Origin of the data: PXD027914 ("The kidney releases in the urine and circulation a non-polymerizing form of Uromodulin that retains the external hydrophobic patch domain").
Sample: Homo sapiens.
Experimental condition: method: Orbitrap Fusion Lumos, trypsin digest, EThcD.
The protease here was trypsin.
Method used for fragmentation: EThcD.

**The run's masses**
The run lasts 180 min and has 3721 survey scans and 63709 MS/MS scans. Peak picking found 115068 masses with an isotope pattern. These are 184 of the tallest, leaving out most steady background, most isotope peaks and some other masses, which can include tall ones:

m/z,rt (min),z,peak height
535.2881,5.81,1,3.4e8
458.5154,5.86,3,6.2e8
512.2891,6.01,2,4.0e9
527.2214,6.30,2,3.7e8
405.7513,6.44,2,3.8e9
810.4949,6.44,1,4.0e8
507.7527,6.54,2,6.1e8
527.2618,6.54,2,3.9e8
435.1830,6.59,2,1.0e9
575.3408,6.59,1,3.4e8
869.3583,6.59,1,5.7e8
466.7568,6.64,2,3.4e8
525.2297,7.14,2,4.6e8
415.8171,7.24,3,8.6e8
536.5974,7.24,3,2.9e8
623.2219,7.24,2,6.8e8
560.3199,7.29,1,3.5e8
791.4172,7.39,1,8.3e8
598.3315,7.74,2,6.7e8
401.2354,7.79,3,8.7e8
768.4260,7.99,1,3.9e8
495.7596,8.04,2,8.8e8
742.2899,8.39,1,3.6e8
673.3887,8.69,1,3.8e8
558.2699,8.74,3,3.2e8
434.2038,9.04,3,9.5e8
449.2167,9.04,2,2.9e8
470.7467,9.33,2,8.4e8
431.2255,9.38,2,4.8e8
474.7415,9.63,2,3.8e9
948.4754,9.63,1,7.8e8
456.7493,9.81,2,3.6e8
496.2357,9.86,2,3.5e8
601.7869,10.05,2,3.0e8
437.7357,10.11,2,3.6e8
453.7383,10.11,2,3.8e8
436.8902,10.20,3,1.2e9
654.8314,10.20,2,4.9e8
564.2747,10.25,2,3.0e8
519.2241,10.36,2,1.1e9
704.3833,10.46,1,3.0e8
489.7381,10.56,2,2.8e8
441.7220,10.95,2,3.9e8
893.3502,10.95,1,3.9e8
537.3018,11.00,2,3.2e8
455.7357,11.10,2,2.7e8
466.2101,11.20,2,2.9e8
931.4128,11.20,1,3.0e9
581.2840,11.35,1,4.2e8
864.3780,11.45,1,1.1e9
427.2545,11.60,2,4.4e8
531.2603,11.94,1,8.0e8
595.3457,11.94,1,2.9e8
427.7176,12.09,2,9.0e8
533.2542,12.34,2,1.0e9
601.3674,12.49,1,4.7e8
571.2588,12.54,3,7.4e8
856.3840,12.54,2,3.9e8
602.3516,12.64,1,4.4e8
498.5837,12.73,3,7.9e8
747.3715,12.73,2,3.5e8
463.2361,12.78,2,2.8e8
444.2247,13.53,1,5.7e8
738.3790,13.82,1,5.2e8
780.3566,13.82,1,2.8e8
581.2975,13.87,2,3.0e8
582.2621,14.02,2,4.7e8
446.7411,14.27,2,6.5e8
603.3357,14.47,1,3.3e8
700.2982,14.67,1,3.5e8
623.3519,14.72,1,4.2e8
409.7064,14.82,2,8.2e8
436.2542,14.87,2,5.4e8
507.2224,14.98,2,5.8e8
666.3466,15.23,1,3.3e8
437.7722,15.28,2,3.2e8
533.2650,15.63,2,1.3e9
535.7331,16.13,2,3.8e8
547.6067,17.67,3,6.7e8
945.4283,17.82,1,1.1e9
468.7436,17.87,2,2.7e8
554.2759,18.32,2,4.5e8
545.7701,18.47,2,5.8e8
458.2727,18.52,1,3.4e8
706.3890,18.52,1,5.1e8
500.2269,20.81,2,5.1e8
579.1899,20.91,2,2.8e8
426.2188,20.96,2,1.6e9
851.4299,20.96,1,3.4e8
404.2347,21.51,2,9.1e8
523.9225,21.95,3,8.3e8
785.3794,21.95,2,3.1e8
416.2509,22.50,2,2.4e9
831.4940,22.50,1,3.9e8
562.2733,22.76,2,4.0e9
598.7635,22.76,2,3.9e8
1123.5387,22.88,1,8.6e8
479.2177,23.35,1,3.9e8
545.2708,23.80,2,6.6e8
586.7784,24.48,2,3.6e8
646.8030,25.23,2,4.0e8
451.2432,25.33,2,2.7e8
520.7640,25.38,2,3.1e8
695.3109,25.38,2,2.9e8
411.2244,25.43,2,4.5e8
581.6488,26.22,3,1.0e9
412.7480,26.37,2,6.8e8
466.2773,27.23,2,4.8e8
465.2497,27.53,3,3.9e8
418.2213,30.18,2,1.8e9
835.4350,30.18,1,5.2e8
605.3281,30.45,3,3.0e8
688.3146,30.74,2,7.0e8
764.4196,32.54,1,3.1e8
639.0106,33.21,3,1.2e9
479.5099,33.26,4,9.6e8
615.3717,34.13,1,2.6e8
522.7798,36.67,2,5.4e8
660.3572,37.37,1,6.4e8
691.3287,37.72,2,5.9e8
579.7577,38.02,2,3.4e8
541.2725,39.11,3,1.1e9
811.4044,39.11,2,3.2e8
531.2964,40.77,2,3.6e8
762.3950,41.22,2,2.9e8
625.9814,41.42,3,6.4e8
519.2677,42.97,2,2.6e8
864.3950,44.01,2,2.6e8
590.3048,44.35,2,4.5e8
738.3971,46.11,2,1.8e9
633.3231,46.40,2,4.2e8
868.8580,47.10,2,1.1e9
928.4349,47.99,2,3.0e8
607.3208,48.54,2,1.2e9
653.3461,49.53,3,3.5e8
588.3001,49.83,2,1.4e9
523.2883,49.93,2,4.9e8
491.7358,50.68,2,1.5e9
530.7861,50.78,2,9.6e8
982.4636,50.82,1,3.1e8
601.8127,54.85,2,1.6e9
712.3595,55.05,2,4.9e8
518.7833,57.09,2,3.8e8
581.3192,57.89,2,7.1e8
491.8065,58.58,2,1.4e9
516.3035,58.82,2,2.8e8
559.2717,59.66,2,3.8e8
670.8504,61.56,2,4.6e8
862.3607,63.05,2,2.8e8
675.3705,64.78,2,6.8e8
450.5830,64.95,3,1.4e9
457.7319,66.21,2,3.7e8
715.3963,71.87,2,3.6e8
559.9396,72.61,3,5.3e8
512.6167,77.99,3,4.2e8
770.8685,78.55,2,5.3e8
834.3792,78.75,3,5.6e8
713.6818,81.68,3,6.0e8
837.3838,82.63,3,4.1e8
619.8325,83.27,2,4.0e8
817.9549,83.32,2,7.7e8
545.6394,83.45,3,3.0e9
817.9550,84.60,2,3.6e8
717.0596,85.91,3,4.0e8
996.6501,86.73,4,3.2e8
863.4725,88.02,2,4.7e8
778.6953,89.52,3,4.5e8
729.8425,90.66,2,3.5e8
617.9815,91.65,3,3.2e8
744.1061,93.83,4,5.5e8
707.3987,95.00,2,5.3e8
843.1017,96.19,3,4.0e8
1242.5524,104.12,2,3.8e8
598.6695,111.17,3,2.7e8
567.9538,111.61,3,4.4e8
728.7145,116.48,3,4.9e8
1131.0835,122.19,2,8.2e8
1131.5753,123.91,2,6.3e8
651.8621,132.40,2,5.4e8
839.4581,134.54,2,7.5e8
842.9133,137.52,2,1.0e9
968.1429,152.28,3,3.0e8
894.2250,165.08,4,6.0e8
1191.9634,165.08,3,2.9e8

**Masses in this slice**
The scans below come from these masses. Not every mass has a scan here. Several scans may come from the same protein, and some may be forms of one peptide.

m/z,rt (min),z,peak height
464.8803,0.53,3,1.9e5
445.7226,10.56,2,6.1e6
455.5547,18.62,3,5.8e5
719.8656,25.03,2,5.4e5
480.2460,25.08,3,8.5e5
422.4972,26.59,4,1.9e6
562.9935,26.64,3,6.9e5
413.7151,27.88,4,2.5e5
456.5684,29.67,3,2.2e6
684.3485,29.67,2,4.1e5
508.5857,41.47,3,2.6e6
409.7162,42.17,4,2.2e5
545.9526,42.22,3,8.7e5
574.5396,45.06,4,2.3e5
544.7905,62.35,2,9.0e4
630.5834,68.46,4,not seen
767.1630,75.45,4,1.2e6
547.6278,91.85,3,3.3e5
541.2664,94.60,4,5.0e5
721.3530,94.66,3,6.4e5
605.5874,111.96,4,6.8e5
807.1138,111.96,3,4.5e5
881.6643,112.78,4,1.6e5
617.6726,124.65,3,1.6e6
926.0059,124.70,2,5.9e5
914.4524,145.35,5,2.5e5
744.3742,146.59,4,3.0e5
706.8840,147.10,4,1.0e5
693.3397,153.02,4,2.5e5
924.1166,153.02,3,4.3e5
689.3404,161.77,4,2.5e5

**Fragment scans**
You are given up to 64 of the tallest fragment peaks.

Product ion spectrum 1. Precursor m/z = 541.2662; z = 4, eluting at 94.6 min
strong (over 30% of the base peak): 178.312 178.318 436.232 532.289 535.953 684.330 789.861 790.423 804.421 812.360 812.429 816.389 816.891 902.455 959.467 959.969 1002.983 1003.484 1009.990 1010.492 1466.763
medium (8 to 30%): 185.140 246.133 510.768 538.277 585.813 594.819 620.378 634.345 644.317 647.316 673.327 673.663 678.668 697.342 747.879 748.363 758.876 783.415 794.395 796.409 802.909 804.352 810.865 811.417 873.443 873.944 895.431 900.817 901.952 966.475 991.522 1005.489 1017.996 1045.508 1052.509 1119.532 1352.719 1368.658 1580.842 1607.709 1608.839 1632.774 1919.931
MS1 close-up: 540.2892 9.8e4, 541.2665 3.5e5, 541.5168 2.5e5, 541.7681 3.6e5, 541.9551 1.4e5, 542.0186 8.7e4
Fragment matches:
mz,ion
812.429,y8
678.668,y18³⁺
246.133,z2
796.409,z8
758.876,z14²⁺
644.317,z17³⁺
673.327,z18³⁺
532.289,c5
647.316,c6
748.363,c7
895.431,c8
684.330,c12²⁺
873.443,c16²⁺
901.952,c17²⁺
959.467,c18²⁺
1002.983,c19²⁺
1632.774,z15+H
673.663,z18³⁺ iso1
873.944,c16²⁺ iso1
902.455,c17²⁺ iso1
959.969,c18²⁺ iso1
1003.484,c19²⁺ iso1
Peptide call: GASIWDTFTHHPLAPPGDSR - 99%
Source protein: Klotho (KL, Q9UEF7)

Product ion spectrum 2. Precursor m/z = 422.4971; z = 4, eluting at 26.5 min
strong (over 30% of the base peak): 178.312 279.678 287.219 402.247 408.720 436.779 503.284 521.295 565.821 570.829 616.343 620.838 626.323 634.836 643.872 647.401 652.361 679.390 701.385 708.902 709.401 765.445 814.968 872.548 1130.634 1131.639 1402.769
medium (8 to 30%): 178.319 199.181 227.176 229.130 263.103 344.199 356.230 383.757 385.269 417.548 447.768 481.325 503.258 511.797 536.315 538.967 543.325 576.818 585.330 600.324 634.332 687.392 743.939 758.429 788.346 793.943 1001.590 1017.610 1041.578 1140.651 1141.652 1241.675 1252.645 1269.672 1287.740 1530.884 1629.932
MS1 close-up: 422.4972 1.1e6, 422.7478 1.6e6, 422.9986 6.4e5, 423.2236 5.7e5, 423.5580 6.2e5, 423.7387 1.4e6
Fragment matches:
mz,ion
1017.610,y8
709.401,y11²⁺
385.269,z3
647.401,z5
872.548,z7
436.779,z7²⁺
1001.590,z8
1130.634,z9
565.821,z9²⁺
643.872,z10²⁺
701.385,z11²⁺
287.219,c2
402.247,c3
279.678,c4²⁺
687.392,c5
344.199,c5²⁺
408.720,c6²⁺
1041.578,c8
521.295,c8²⁺
1140.651,c9
570.829,c9²⁺
652.361,c10²⁺
708.902,c11²⁺
765.445,c12²⁺
1131.639,z9+H
1287.740,z10+H
1402.769,z11+H
1269.672,b10-NH3
634.836,b10-H2O²⁺
199.181,int IL-CO
227.176,int IL
1141.652,c9 iso1
Peptide call: RLDREEKPVYILR - 99%
Source protein: Cadherin-6 (CDH6, P55285)

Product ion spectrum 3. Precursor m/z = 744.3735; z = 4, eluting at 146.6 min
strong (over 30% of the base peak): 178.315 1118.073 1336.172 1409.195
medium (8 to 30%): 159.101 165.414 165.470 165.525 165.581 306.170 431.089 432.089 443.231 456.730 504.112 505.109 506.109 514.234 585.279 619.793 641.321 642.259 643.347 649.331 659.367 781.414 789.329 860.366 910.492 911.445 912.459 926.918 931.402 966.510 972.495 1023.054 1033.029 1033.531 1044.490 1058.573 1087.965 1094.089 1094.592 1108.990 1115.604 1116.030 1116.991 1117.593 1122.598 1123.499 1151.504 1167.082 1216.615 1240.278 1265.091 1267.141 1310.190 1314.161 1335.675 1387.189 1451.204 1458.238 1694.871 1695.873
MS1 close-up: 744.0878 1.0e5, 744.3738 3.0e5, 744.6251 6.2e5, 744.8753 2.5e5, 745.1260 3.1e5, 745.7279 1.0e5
Fragment matches:
mz,ion
659.367,y5
649.331,y10²⁺
910.492,y15²⁺
159.101,z1
306.170,z2
443.231,z3
643.347,z5
911.445,z7
641.321,z10²⁺
966.510,z16²⁺
1023.054,z17²⁺
1058.573,z18²⁺
1094.089,z19²⁺
642.259,c5
789.329,c6
860.366,c7
931.402,c8
1044.490,c9
1694.871,c15
1167.082,c20²⁺
1216.615,c21²⁺
1267.141,c22²⁺
1335.675,c23²⁺
1409.195,c24²⁺
781.414,z6+H
912.459,z7+H
1094.592,z19²⁺ iso1
1336.172,c23²⁺ iso1
1695.873,c15 iso1
Peptide call: SYC(cam)VDFAAIQPQIALLQEMHVTHFR - 99%
Source protein: Klotho (KL, Q9UEF7)

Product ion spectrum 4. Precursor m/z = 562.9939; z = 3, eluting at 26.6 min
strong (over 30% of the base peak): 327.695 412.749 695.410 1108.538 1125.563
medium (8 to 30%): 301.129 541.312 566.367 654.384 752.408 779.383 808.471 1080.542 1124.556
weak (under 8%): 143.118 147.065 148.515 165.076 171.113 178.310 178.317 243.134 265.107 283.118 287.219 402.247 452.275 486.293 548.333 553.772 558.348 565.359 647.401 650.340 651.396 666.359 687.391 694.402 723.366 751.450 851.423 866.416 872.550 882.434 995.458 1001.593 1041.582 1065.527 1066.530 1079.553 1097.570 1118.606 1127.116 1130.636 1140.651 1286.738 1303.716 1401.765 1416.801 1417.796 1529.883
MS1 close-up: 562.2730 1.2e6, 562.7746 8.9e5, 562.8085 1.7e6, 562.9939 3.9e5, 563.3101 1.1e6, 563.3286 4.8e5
Same neutral mass as scan 2, at another charge and at about the same time. Recurring here: that scan's c3, c5, c8, c9, z5, z7, z8 and z9.
Fragment matches:
mz,ion
548.333,z4
647.401,z5
872.550,z7
1001.593,z8
1130.636,z9
1286.738,z10
1401.765,z11
287.219,c2
402.247,c3
558.348,c4
687.391,c5
1041.582,c8
1140.651,c9
1303.716,c10
1416.801,c11
1529.883,c12
1417.796,c11 iso1
Peptide call: RLDREEKPVYILR - 90%
Source protein: Cadherin-6 (CDH6, P55285)

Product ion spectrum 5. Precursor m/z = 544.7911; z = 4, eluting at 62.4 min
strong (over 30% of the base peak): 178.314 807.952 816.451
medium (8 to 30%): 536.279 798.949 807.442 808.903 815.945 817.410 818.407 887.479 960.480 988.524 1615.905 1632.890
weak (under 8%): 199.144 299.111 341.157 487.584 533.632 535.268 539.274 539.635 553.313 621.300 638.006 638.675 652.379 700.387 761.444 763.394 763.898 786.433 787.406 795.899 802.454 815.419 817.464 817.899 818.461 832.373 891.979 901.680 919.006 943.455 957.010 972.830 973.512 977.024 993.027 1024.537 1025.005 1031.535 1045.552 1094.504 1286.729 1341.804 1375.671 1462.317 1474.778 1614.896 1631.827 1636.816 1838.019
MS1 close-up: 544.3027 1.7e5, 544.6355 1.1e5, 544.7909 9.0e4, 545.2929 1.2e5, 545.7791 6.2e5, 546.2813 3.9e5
Fragment matches: none
Peptide call: unidentified

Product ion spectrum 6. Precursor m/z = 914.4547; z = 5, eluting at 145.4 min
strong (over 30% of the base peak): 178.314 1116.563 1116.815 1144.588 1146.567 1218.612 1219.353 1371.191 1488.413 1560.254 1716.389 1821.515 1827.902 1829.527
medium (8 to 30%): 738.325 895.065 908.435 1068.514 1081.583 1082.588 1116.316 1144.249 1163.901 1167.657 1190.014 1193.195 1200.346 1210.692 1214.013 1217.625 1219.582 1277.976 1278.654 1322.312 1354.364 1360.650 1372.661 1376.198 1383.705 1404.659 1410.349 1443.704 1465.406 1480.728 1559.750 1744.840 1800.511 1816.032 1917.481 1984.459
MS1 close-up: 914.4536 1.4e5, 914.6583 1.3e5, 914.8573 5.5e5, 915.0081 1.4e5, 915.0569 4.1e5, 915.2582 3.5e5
Fragment matches:
mz,ion
1081.583,z9
1217.625,z22²⁺
1277.976,z34³⁺
738.325,c6
1068.514,c18²⁺
1146.567,c19²⁺
1360.650,c23²⁺
1559.750,c27²⁺
1744.840,c31²⁺
1322.312,c35³⁺
1082.588,z9+H
1560.254,c27²⁺ iso1
Peptide call: C(cam)FGEQVTYHNPPLLFDLSRDPSESTPLTPATEPLHDFVIK - 60%
Source protein: Arylsulfatase F (ARSF, P54793), if the peptide is right

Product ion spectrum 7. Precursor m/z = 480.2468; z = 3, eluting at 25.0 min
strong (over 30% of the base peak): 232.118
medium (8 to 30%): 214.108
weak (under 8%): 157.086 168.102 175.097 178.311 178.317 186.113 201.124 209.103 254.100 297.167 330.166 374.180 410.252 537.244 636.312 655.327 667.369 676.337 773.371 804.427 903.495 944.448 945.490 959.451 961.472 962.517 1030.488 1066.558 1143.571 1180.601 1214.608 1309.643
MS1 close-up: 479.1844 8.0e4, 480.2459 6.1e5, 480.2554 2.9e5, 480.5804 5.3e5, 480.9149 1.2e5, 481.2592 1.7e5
Fragment matches:
mz,ion
374.180,z3
537.244,z4
636.312,z5
773.371,z6
959.451,z7
1030.488,z8
1143.571,z9
1214.608,z10
676.337,z11²⁺
209.103,b2
297.167,c3
410.252,c4
667.369,c6
804.427,c7
903.495,c8
1066.558,c9
1180.601,c10
1309.643,c11
655.327,c11²⁺
Peptide call: AHALAWHVYNEK - 99%
Source protein: Klotho (KL, Q9UEF7)

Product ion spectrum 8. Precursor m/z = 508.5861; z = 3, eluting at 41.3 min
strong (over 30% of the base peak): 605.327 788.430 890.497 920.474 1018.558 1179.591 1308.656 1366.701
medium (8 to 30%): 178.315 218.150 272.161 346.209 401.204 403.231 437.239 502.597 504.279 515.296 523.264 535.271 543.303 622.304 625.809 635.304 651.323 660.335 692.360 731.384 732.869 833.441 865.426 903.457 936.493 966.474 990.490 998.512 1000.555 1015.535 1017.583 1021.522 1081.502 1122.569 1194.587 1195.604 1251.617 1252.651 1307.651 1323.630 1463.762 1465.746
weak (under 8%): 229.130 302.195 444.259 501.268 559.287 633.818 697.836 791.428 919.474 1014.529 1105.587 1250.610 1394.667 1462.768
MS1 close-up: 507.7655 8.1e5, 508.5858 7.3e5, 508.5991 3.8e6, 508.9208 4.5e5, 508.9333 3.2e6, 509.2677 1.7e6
Fragment matches:
mz,ion
218.150,y2
919.474,y8
633.818,y11²⁺
444.259,z4
559.287,z5
660.335,z6
788.430,z7
903.457,z8
990.490,z9
1250.610,z11
625.809,z11²⁺
535.271,c4
622.304,c5
865.426,c7
966.474,c8
1081.502,c9
1194.587,c10
1323.630,c11
1394.667,c12
697.836,c12²⁺
1251.617,z11+H
Peptide call: AWLM(ox)SDKTDLEAK - 99%
Source protein: Mannosyl-oligosaccharide 1,2-alpha-mannosidase IA (MAN1A1, P33908)
Looks chimeric with: VTQGTTSVVQSFNR [z=3] - y4 523.264, y5 651.323, y8 936.493, y11 1195.604

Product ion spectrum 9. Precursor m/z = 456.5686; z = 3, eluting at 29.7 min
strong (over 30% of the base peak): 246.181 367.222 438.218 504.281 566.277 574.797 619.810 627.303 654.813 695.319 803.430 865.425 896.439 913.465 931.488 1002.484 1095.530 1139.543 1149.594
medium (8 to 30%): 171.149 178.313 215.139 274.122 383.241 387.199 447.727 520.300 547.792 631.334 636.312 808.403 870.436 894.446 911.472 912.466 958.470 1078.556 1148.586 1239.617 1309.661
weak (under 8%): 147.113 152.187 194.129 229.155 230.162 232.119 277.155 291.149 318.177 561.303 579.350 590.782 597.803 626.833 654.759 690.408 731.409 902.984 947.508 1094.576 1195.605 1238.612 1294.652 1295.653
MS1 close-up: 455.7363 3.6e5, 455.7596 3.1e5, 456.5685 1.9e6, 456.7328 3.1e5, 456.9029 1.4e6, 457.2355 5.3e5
Fragment matches:
mz,ion
147.113,y1
246.181,y2
383.241,y3
520.300,y4
690.408,y6
947.508,y8
1094.576,y9
547.792,y9²⁺
230.162,z2
367.222,z3
504.281,z4
561.303,z5
803.430,z7
931.488,z8
1078.556,z9
274.122,b2
291.149,c2
438.218,c3
566.277,c4
695.319,c5
808.403,c6
865.425,c7
1002.484,c8
1139.543,c9
1238.612,c10
619.810,c10²⁺
229.155,y2-NH3
Peptide call: LC(cam)FQELGHHVK - 99%
Source protein: Klotho (KL, Q9UEF7)

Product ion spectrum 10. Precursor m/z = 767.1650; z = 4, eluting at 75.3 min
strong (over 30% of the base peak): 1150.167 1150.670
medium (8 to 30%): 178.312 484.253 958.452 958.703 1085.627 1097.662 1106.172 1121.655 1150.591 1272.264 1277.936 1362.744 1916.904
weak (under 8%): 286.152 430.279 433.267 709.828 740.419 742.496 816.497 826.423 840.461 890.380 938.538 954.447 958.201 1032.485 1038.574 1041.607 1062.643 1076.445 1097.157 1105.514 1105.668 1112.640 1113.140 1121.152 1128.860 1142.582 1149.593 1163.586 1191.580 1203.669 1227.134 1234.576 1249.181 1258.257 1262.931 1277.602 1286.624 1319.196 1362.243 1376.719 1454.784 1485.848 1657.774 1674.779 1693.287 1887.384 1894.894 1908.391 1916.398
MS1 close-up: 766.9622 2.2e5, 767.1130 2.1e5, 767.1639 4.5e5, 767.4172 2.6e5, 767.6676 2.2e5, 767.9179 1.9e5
Fragment matches:
mz,ion
1191.580,z10
1227.134,z21²⁺
1319.196,z23²⁺
430.279,c4
742.496,c7
740.419,c13²⁺
938.538,c17²⁺
1362.243,c24²⁺
1454.784,c26²⁺
1362.744,c24²⁺ iso1
Peptide call: KVANALKEHQETIVPVTYQLSELNQGR - 90%
Source protein: Arylsulfatase F (ARSF, P54793)

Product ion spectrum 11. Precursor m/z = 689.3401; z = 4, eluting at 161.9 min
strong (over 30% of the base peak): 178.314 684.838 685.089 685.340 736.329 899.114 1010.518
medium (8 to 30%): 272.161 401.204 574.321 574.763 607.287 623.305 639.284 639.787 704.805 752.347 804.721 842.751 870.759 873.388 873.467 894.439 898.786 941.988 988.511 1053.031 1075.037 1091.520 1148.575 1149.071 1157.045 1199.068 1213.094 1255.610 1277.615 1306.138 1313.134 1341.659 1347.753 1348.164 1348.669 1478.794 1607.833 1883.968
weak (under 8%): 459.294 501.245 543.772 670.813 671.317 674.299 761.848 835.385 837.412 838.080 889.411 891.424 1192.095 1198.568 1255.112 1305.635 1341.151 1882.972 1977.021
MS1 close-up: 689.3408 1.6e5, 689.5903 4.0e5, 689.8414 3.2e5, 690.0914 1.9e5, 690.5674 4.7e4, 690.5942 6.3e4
Fragment matches:
mz,ion
623.305,y5
752.347,y6
889.411,y7
1157.045,y19²⁺
804.721,y20³⁺
607.287,z5
736.329,z6
873.388,z7
501.245,z8²⁺
574.763,z9²⁺
639.284,z10²⁺
704.805,z11²⁺
891.424,z14²⁺
1091.520,z18²⁺
1198.568,z20²⁺
1255.112,z21²⁺
1305.635,z22²⁺
870.759,z22³⁺
1341.151,z23²⁺
894.439,z23³⁺
459.294,c5
574.321,c6
873.467,c9
1347.753,c13
1478.794,c14
1607.833,c15
1882.972,c17
941.988,c17²⁺
1010.518,c18²⁺
1075.037,c19²⁺
1148.575,c20²⁺
1213.094,c21²⁺
1277.615,c22²⁺
1313.134,c23²⁺
684.838,precursor-H2O⁴⁺
685.089,precursor-NH3⁴⁺
401.204,int ALDT
639.787,z10²⁺ iso1
685.340,precursor-NH3⁴⁺ iso1
1149.071,c20²⁺ iso1
1199.068,z20²⁺ iso1
1883.968,c17 iso1
Peptide call: GATIVDALDTLFIMEM(ox)KHEFEEAK - 99%
Source protein: Mannosyl-oligosaccharide 1,2-alpha-mannosidase IA (MAN1A1, P33908)

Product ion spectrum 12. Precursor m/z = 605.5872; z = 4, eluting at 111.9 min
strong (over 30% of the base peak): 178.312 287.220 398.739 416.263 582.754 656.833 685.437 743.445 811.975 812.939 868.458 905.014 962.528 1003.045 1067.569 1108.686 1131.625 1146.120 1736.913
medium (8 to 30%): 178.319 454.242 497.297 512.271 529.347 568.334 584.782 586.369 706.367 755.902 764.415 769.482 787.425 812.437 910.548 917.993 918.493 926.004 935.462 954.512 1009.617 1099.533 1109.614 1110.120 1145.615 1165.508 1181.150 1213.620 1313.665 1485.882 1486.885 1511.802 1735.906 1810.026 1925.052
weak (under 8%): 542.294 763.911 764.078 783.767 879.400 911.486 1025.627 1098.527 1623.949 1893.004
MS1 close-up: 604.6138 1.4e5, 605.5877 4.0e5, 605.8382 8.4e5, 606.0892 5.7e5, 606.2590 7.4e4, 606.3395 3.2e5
Fragment matches:
mz,ion
763.911,y12²⁺
812.437,y13²⁺
926.004,y15²⁺
954.512,y16²⁺
497.297,z4
935.462,z7
1098.527,z8
656.833,z10²⁺
706.367,z11²⁺
755.902,z12²⁺
1735.906,z14
868.458,z14²⁺
917.993,z15²⁺
1003.045,z17²⁺
1067.569,z18²⁺
1145.615,z19²⁺
764.078,z19³⁺
398.739,b7²⁺
287.220,c2
416.263,c3
529.347,c4
586.369,c5
685.437,c6
910.548,c8
1009.617,c9
1108.686,c10
1485.882,c13
743.445,c13²⁺
811.975,c14²⁺
905.014,c15²⁺
962.528,c16²⁺
1131.625,c19²⁺
1099.533,z8+H
1313.665,z10+H
1511.802,z12+H
1736.913,z14+H
1893.004,z16+H
764.415,z19³⁺ iso1
812.939,y13²⁺ iso1
918.493,z15²⁺ iso1
1486.885,c13 iso1
Peptide call: LRELGVQPVVTLYHWDLPQR - 99%
Source protein: Klotho (KL, Q9UEF7)

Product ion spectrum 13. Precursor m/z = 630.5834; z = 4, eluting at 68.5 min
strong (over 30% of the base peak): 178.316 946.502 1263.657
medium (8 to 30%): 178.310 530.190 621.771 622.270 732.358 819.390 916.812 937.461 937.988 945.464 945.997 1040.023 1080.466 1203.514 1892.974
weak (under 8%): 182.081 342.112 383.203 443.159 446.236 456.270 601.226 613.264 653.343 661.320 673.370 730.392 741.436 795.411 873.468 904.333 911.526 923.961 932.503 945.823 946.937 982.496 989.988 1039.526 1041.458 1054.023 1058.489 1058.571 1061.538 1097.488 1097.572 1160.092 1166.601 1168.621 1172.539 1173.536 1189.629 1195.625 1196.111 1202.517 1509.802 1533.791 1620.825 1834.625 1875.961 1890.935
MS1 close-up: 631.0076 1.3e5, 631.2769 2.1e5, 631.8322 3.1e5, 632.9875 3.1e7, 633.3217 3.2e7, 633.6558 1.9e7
Fragment matches:
mz,ion
1875.961,y15
1189.629,z10
673.370,z11²⁺
730.392,z12²⁺
932.503,c8
1061.538,c9
989.988,c16²⁺
1039.526,c17²⁺
1160.092,c19²⁺
1040.023,c17²⁺ iso1
Peptide call: TALLNMDRENREQYQVVIQAK - 90%
Source protein: Cadherin-6 (CDH6, P55285)

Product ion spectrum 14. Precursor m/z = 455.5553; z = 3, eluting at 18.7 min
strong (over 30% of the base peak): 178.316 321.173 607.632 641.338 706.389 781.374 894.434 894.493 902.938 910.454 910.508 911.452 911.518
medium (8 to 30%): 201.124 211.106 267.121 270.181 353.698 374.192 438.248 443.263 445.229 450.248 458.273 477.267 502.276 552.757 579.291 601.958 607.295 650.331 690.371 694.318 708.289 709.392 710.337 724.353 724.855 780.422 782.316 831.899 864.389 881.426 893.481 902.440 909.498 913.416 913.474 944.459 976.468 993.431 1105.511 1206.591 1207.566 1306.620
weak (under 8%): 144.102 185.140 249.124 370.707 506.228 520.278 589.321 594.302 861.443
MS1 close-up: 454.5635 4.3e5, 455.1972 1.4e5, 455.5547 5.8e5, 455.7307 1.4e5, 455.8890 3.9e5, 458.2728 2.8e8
Fragment matches:
mz,ion
502.276,z4
552.757,z9²⁺
506.228,c4
708.289,c6
864.389,c7
993.431,c8
1207.566,c10
861.443,z7+H
976.468,z8+H
1105.511,z9+H
Peptide call: LMEDSDRETLR - 90%
Source protein: BRICHOS domain-containing protein 5 (BRICD5, Q6PL45)

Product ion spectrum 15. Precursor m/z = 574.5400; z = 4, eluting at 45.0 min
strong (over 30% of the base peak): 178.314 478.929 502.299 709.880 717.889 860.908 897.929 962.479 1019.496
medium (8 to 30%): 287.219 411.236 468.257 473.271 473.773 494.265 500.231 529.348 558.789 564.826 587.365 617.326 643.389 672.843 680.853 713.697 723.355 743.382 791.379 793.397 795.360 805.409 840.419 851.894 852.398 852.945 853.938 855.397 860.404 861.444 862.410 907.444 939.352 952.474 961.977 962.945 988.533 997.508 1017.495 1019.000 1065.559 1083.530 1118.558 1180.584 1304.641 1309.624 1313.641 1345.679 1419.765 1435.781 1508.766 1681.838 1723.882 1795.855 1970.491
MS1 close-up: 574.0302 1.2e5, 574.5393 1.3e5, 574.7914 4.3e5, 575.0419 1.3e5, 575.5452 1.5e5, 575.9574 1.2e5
Fragment matches:
mz,ion
680.853,y13²⁺
587.365,z6
494.265,z10²⁺
558.789,z11²⁺
672.843,z13²⁺
840.419,z16²⁺
897.929,z17²⁺
961.977,z18²⁺
1019.000,z19²⁺
502.299,c4
617.326,c5
805.409,c7
952.474,c8
1065.559,c9
1180.584,c10
1309.624,c11
855.397,c15²⁺
962.945,c18²⁺
1019.496,c19²⁺
1083.530,c20²⁺
988.533,z10+H
1345.679,z13+H
1795.855,z17+H
962.479,z18²⁺ iso1
Peptide call: LENKDSTFLDESPSESAGLKK - 99%
Source protein: Proton-coupled amino acid transporter 2 (SLC36A2, Q495M3)

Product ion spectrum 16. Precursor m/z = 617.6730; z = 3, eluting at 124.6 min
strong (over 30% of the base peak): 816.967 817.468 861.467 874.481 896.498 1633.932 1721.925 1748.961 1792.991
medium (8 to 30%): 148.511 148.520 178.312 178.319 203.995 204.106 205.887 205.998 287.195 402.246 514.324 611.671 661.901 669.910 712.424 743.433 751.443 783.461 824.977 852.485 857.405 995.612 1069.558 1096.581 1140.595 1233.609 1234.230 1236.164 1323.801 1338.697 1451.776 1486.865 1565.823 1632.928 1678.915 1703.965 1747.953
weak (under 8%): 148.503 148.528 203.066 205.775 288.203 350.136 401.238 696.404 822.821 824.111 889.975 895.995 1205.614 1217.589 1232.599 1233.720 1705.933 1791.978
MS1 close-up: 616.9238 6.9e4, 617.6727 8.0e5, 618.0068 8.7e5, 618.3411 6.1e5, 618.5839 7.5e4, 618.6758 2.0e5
Fragment matches:
mz,ion
669.910,y12²⁺
751.443,y13²⁺
824.977,y14²⁺
287.195,z2
401.238,z3
514.324,z4
712.424,z6
783.461,z7
995.612,z9
661.901,z12²⁺
743.433,z13²⁺
1632.928,z14
816.967,z14²⁺
1747.953,z15
874.481,z15²⁺
203.066,b2
350.136,b3
857.405,c7
1069.558,c9
1140.595,c10
1338.697,c12
1451.776,c13
1565.823,c14
1721.925,c15
861.467,c15²⁺
288.203,z2+H
402.246,z3+H
1323.801,z12+H
1486.865,z13+H
1633.932,z14+H
1748.961,z15+H
611.671,precursor-H2O³⁺
817.468,z14²⁺ iso1
Peptide call: SDFYDIVLVATPLNRK - 99%
Source protein: Prenylcysteine oxidase 1 (PCYOX1, Q9UHG3)

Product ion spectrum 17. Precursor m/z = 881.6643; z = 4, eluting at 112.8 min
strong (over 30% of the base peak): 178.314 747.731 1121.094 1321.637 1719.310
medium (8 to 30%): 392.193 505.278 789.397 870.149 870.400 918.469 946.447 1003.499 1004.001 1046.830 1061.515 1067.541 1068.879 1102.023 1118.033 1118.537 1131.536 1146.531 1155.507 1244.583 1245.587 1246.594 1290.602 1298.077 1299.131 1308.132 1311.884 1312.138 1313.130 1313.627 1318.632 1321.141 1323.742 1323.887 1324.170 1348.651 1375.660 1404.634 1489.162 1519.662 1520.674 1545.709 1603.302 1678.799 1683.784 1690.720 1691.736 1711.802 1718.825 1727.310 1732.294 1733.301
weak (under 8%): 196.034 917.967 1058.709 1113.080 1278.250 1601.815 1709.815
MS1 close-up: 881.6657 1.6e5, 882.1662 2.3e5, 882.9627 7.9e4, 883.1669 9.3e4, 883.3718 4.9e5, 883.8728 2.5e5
Fragment matches:
mz,ion
789.397,z13²⁺
917.967,z15²⁺
1003.499,z17²⁺
1118.033,z19²⁺
1246.594,z21²⁺
946.447,c8
1290.602,c11
1404.634,c12
1519.662,c13
1690.720,c15
1298.077,c23²⁺
1489.162,c26²⁺
1545.709,c27²⁺
1683.784,c29²⁺
1245.587,y21-H2O²⁺
1004.001,z17²⁺ iso1
1118.537,z19²⁺ iso1
1520.674,c13 iso1
1691.736,c15 iso1
Peptide call: ADPSLWC(cam)VSAWNDNGKEQM(ox)VDASRPELLYR - 90%
Source protein: Alpha-1,3-mannosyl-glycoprotein 2-beta-N-acetylglucosaminyltransferase (MGAT1, P26572)

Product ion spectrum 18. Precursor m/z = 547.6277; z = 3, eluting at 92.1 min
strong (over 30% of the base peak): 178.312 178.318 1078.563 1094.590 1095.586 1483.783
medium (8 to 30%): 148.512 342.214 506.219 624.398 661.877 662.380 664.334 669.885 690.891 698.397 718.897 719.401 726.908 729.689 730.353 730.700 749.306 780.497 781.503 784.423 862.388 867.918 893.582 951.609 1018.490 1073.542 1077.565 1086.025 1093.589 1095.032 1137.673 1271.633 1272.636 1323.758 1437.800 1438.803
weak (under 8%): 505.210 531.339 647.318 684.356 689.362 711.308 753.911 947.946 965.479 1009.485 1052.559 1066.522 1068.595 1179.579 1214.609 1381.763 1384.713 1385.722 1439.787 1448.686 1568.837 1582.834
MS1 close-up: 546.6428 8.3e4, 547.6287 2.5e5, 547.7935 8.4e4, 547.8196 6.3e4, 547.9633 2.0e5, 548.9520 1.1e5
Fragment matches:
mz,ion
669.885,y12²⁺
698.397,y13²⁺
726.908,y14²⁺
624.398,z6
780.497,z7
893.582,z8
661.877,z12²⁺
718.897,z14²⁺
784.423,z15²⁺
684.356,b14²⁺
506.219,c5
749.306,c8
862.388,c9
1018.490,c10
1214.609,c12
1271.633,c13
1384.713,c14
1483.783,c15
781.503,z7+H
951.609,z9+H
1137.673,z11+H
1323.758,z12+H
1437.800,z14+H
1568.837,z15+H
1179.579,b12-H2O
505.210,c5-H
662.380,z12²⁺ iso1
719.401,z14²⁺ iso1
1272.636,c13 iso1
1385.722,c14 iso1
1438.803,z14+H iso1
Peptide call: GMGGWEGGIRVPGIVR - 99%
Source protein: Arylsulfatase F (ARSF, P54793)

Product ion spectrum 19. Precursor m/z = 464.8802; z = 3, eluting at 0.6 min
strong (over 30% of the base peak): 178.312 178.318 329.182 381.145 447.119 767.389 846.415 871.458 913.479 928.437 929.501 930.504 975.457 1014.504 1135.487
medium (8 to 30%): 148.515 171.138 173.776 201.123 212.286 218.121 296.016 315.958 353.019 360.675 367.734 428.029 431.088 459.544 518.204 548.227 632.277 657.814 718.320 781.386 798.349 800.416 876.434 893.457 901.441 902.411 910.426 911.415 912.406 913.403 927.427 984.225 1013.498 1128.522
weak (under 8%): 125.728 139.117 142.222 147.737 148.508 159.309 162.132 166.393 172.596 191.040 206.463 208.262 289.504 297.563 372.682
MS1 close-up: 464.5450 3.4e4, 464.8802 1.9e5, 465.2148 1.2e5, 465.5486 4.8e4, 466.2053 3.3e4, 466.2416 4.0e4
Fragment matches:
mz,ion
548.227,z4
876.434,z7
1013.498,z8
1128.522,z9
381.145,c3
518.204,c4
718.320,c6
846.415,c7
975.457,c8
1135.487,c9
632.277,c10²⁺
1014.504,z8+H
Peptide call: M(ox)TDHSIKEC(cam)QK - 99%
Source protein: Klotho (KL, Q9UEF7)

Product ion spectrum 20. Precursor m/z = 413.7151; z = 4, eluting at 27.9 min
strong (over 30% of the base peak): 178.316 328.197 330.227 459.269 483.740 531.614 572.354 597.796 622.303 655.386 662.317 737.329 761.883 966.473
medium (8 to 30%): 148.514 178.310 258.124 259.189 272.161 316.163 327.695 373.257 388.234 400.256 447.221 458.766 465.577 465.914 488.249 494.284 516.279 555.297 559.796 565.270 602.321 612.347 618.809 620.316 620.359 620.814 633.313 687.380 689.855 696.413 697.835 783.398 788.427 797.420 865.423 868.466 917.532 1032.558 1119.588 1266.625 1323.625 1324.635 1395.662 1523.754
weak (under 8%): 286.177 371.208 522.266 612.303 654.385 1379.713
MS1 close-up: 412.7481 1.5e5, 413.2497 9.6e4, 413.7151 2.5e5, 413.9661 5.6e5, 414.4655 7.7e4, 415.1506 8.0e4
Relative to scan 8, the neutral mass is about 128.09 Da heavier. Recurring here: scan 8's c5, c7, c8, c11 and c12²⁺. Shifted by that mass, divided by the ion's charge: scan 8's z4 to 572.354 (z5 here), z5 to 687.380 (z6 here), z6 to 788.427 (z7 here), z11²⁺ to 689.855 (z12²⁺ here).
Fragment matches:
mz,ion
465.577,y12³⁺
259.189,z2
330.227,z3
459.269,z4
572.354,z5
687.380,z6
788.427,z7
458.766,z8²⁺
516.279,z9²⁺
559.796,z10²⁺
633.313,z11²⁺
689.855,z12²⁺
522.266,z13³⁺
258.124,b2
371.208,b3
388.234,c3
622.303,c5
737.329,c6
865.423,c7
966.473,c8
483.740,c8²⁺
597.796,c10²⁺
1323.625,c11
662.317,c11²⁺
697.835,c12²⁺
761.883,c13²⁺
286.177,y5-NH3²⁺
917.532,z8+H
1032.558,z9+H
1119.588,z10+H
1266.625,z11+H
1379.713,z12+H
465.914,y12³⁺ iso1
1324.635,c11 iso1
Peptide call: AWLM(ox)SDKTDLEAKK - 99%
Source protein: Mannosyl-oligosaccharide 1,2-alpha-mannosidase IA (MAN1A1, P33908)

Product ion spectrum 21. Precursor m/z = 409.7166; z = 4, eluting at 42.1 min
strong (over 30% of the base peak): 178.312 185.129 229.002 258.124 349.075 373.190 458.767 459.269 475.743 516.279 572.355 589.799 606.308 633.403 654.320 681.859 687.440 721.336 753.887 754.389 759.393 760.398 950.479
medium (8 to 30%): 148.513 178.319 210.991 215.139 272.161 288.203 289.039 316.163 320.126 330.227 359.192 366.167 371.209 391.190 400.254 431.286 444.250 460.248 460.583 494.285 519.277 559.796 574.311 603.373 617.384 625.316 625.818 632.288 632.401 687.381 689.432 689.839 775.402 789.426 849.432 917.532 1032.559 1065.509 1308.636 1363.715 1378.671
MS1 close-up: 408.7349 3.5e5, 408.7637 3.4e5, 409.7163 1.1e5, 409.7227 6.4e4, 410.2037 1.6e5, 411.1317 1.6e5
Compared with scan 20, this peptide measures about 15.99 Da lighter. Shared peaks include that scan's b3, z3, z4, z5, z6, z8²⁺, z9²⁺ and z10²⁺. Moved by the same mass, divided by the ion's charge: scan 20's c5 to 606.308, c6 to 721.336, c7 to 849.432, c8 to 950.479, c8²⁺ to 475.743.
Fragment matches:
mz,ion
460.248,y12³⁺
330.227,z3
459.269,z4
572.355,z5
687.381,z6
458.767,z8²⁺
516.279,z9²⁺
559.796,z10²⁺
625.316,z11²⁺
681.859,z12²⁺
258.124,b2
371.209,b3
519.277,c4
606.308,c5
721.336,c6
849.432,c7
950.479,c8
475.743,c8²⁺
1065.509,c9
589.799,c10²⁺
654.320,c11²⁺
1378.671,c12
689.839,c12²⁺
753.887,c13²⁺
917.532,z8+H
1032.559,z9+H
1363.715,z12+H
460.583,y12³⁺ iso1
625.818,z11²⁺ iso1
754.389,c13²⁺ iso1
Peptide call: AWLMSDKTDLEAKK - 99%
Source protein: Mannosyl-oligosaccharide 1,2-alpha-mannosidase IA (MAN1A1, P33908)

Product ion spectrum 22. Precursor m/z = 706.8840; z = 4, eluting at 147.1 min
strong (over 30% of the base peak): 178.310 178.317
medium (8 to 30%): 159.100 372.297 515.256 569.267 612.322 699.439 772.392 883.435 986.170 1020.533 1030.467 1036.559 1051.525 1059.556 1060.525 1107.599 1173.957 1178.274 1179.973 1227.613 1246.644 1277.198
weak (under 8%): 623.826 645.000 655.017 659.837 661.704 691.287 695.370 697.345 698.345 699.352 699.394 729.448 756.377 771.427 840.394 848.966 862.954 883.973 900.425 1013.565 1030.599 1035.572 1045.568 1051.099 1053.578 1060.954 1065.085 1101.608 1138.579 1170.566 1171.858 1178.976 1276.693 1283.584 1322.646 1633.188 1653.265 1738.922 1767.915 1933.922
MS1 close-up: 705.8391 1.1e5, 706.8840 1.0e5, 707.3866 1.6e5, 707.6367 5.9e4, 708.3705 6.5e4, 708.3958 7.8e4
Fragment matches:
mz,ion
515.256,y4
772.392,y7
848.966,y17²⁺
159.100,z1
612.322,z5
699.352,z6
756.377,z7
900.425,z9
1020.533,z20²⁺
1227.613,z24²⁺
1013.565,b9
372.297,c3
699.439,c6
1030.599,c9
1035.572,c20²⁺
1107.599,c22²⁺
1276.693,c25²⁺
698.345,y6-NH3
1277.198,c25²⁺ iso1
Peptide call: LIKEPTSLMDILPTVASVSGGSLPQDR - 90%
Source protein: Arylsulfatase F (ARSF, P54793)

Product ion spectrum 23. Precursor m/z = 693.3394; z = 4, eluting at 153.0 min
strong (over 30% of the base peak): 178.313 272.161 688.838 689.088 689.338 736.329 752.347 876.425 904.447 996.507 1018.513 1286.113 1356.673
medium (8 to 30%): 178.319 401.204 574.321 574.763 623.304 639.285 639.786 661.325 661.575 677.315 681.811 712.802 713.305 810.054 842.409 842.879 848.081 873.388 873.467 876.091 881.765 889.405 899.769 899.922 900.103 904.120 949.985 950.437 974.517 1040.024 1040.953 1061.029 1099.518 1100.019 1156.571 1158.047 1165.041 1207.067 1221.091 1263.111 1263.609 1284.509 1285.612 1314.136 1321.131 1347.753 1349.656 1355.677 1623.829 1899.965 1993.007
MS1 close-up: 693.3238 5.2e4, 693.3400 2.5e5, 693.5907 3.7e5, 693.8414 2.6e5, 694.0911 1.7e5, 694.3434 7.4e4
Against scan 11, the neutral mass is about 16.00 Da heavier. The peaks in common include that scan's c13, y5, y6, y7, z6, z7, z9²⁺ and z10²⁺. Moved by the same mass, divided by the ion's charge: that scan's c15 to 1623.829, c17²⁺ to 949.985, c18²⁺ to 1018.513, c20²⁺ to 1156.571, c21²⁺ to 1221.091.
Fragment matches:
mz,ion
623.304,y5
752.347,y6
889.405,y7
677.315,y16³⁺
1165.041,y19²⁺
810.054,y20³⁺
661.325,y22⁴⁺
736.329,z6
873.388,z7
574.763,z9²⁺
639.285,z10²⁺
712.802,z11²⁺
842.879,z13²⁺
1099.518,z18²⁺
1263.111,z21²⁺
842.409,z21³⁺
876.091,z22³⁺
899.769,z23³⁺
574.321,c6
873.467,c9
974.517,c10
1347.753,c13
1623.829,c15
949.985,c17²⁺
1018.513,c18²⁺
1156.571,c20²⁺
1221.091,c21²⁺
1285.612,c22²⁺
1321.131,c23²⁺
688.838,precursor-H2O⁴⁺
689.088,precursor-NH3⁴⁺
401.204,int ALDT
639.786,z10²⁺ iso1
661.575,y22⁴⁺ iso1
689.338,precursor-NH3⁴⁺ iso1
713.305,z11²⁺ iso1
876.425,z22³⁺ iso1
900.103,z23³⁺ iso1
1100.019,z18²⁺ iso1
1263.609,z21²⁺ iso1
1286.113,c22²⁺ iso1
Peptide call: GATIVDALDTLFIM(ox)EM(ox)KHEFEEAK - 99%
Source protein: Mannosyl-oligosaccharide 1,2-alpha-mannosidase IA (MAN1A1, P33908)

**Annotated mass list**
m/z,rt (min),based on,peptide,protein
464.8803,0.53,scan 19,M(ox)TDHSIKEC(cam)QK,KL
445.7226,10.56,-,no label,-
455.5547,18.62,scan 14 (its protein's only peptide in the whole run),LMEDSDRETLR,BRICD5 (rests on one peptide)
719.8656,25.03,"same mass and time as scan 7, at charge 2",AHALAWHVYNEK,KL
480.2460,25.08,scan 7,AHALAWHVYNEK,KL
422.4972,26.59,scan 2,RLDREEKPVYILR,CDH6
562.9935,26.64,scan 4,RLDREEKPVYILR,CDH6
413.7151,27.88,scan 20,AWLM(ox)SDKTDLEAKK,MAN1A1
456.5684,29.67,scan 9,LC(cam)FQELGHHVK,KL
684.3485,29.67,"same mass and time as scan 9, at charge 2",LC(cam)FQELGHHVK,KL
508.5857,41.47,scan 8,AWLM(ox)SDKTDLEAK,MAN1A1
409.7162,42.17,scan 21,AWLMSDKTDLEAKK,MAN1A1
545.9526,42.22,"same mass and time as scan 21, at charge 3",AWLMSDKTDLEAKK,MAN1A1
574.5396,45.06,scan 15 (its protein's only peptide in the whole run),LENKDSTFLDESPSESAGLKK,SLC36A2 (rests on one peptide)
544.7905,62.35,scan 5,no label,-
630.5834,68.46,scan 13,TALLNMDRENREQYQVVIQAK,CDH6
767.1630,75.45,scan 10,KVANALKEHQETIVPVTYQLSELNQGR,ARSF
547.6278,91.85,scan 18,GMGGWEGGIRVPGIVR,ARSF
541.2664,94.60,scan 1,GASIWDTFTHHPLAPPGDSR,KL
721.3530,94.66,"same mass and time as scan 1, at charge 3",GASIWDTFTHHPLAPPGDSR,KL
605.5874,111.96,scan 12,LRELGVQPVVTLYHWDLPQR,KL
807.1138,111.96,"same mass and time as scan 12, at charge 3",LRELGVQPVVTLYHWDLPQR,KL
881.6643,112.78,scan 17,ADPSLWC(cam)VSAWNDNGKEQM(ox)VDASRPELLYR,MGAT1
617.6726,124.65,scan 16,SDFYDIVLVATPLNRK,PCYOX1
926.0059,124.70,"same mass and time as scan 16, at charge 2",SDFYDIVLVATPLNRK,PCYOX1
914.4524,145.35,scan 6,C(cam)FGEQVTYHNPPLLFDLSRDPSESTPLTPATEPLHDFVIK (uncertain),"ARSF, if the peptide is right"
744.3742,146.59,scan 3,SYC(cam)VDFAAIQPQIALLQEMHVTHFR,KL
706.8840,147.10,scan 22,LIKEPTSLMDILPTVASVSGGSLPQDR,ARSF
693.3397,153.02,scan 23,GATIVDALDTLFIM(ox)EM(ox)KHEFEEAK,MAN1A1
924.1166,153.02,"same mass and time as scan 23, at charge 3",GATIVDALDTLFIM(ox)EM(ox)KHEFEEAK,MAN1A1
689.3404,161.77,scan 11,GATIVDALDTLFIMEM(ox)KHEFEEAK,MAN1A1

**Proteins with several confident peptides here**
- Scans 1, 3, 7, 9, 12 and 19: 6 peptides of Klotho (KL, Q9UEF7). These scans cover residues 86-105, 180-199, 308-318, 570-594, 672-682 and 706-717 of its 1012 residues.
- Scans 2, 4 and 13: 2 peptides of Cadherin-6 (CDH6, P55285). These scans cover residues 115-127 and 219-239 of its 790 residues.
- Scans 8, 11, 20, 21 and 23: 3 peptides of Mannosyl-oligosaccharide 1,2-alpha-mannosidase IA (MAN1A1, P33908). These scans cover residues 238-261 and 422-435 of its 653 residues.
- Scans 10, 18 and 22: 3 peptides of Arylsulfatase F (ARSF, P54793). These scans cover residues 371-386, 396-422 and 533-559 of its 590 residues. Scan 6 may belong here too.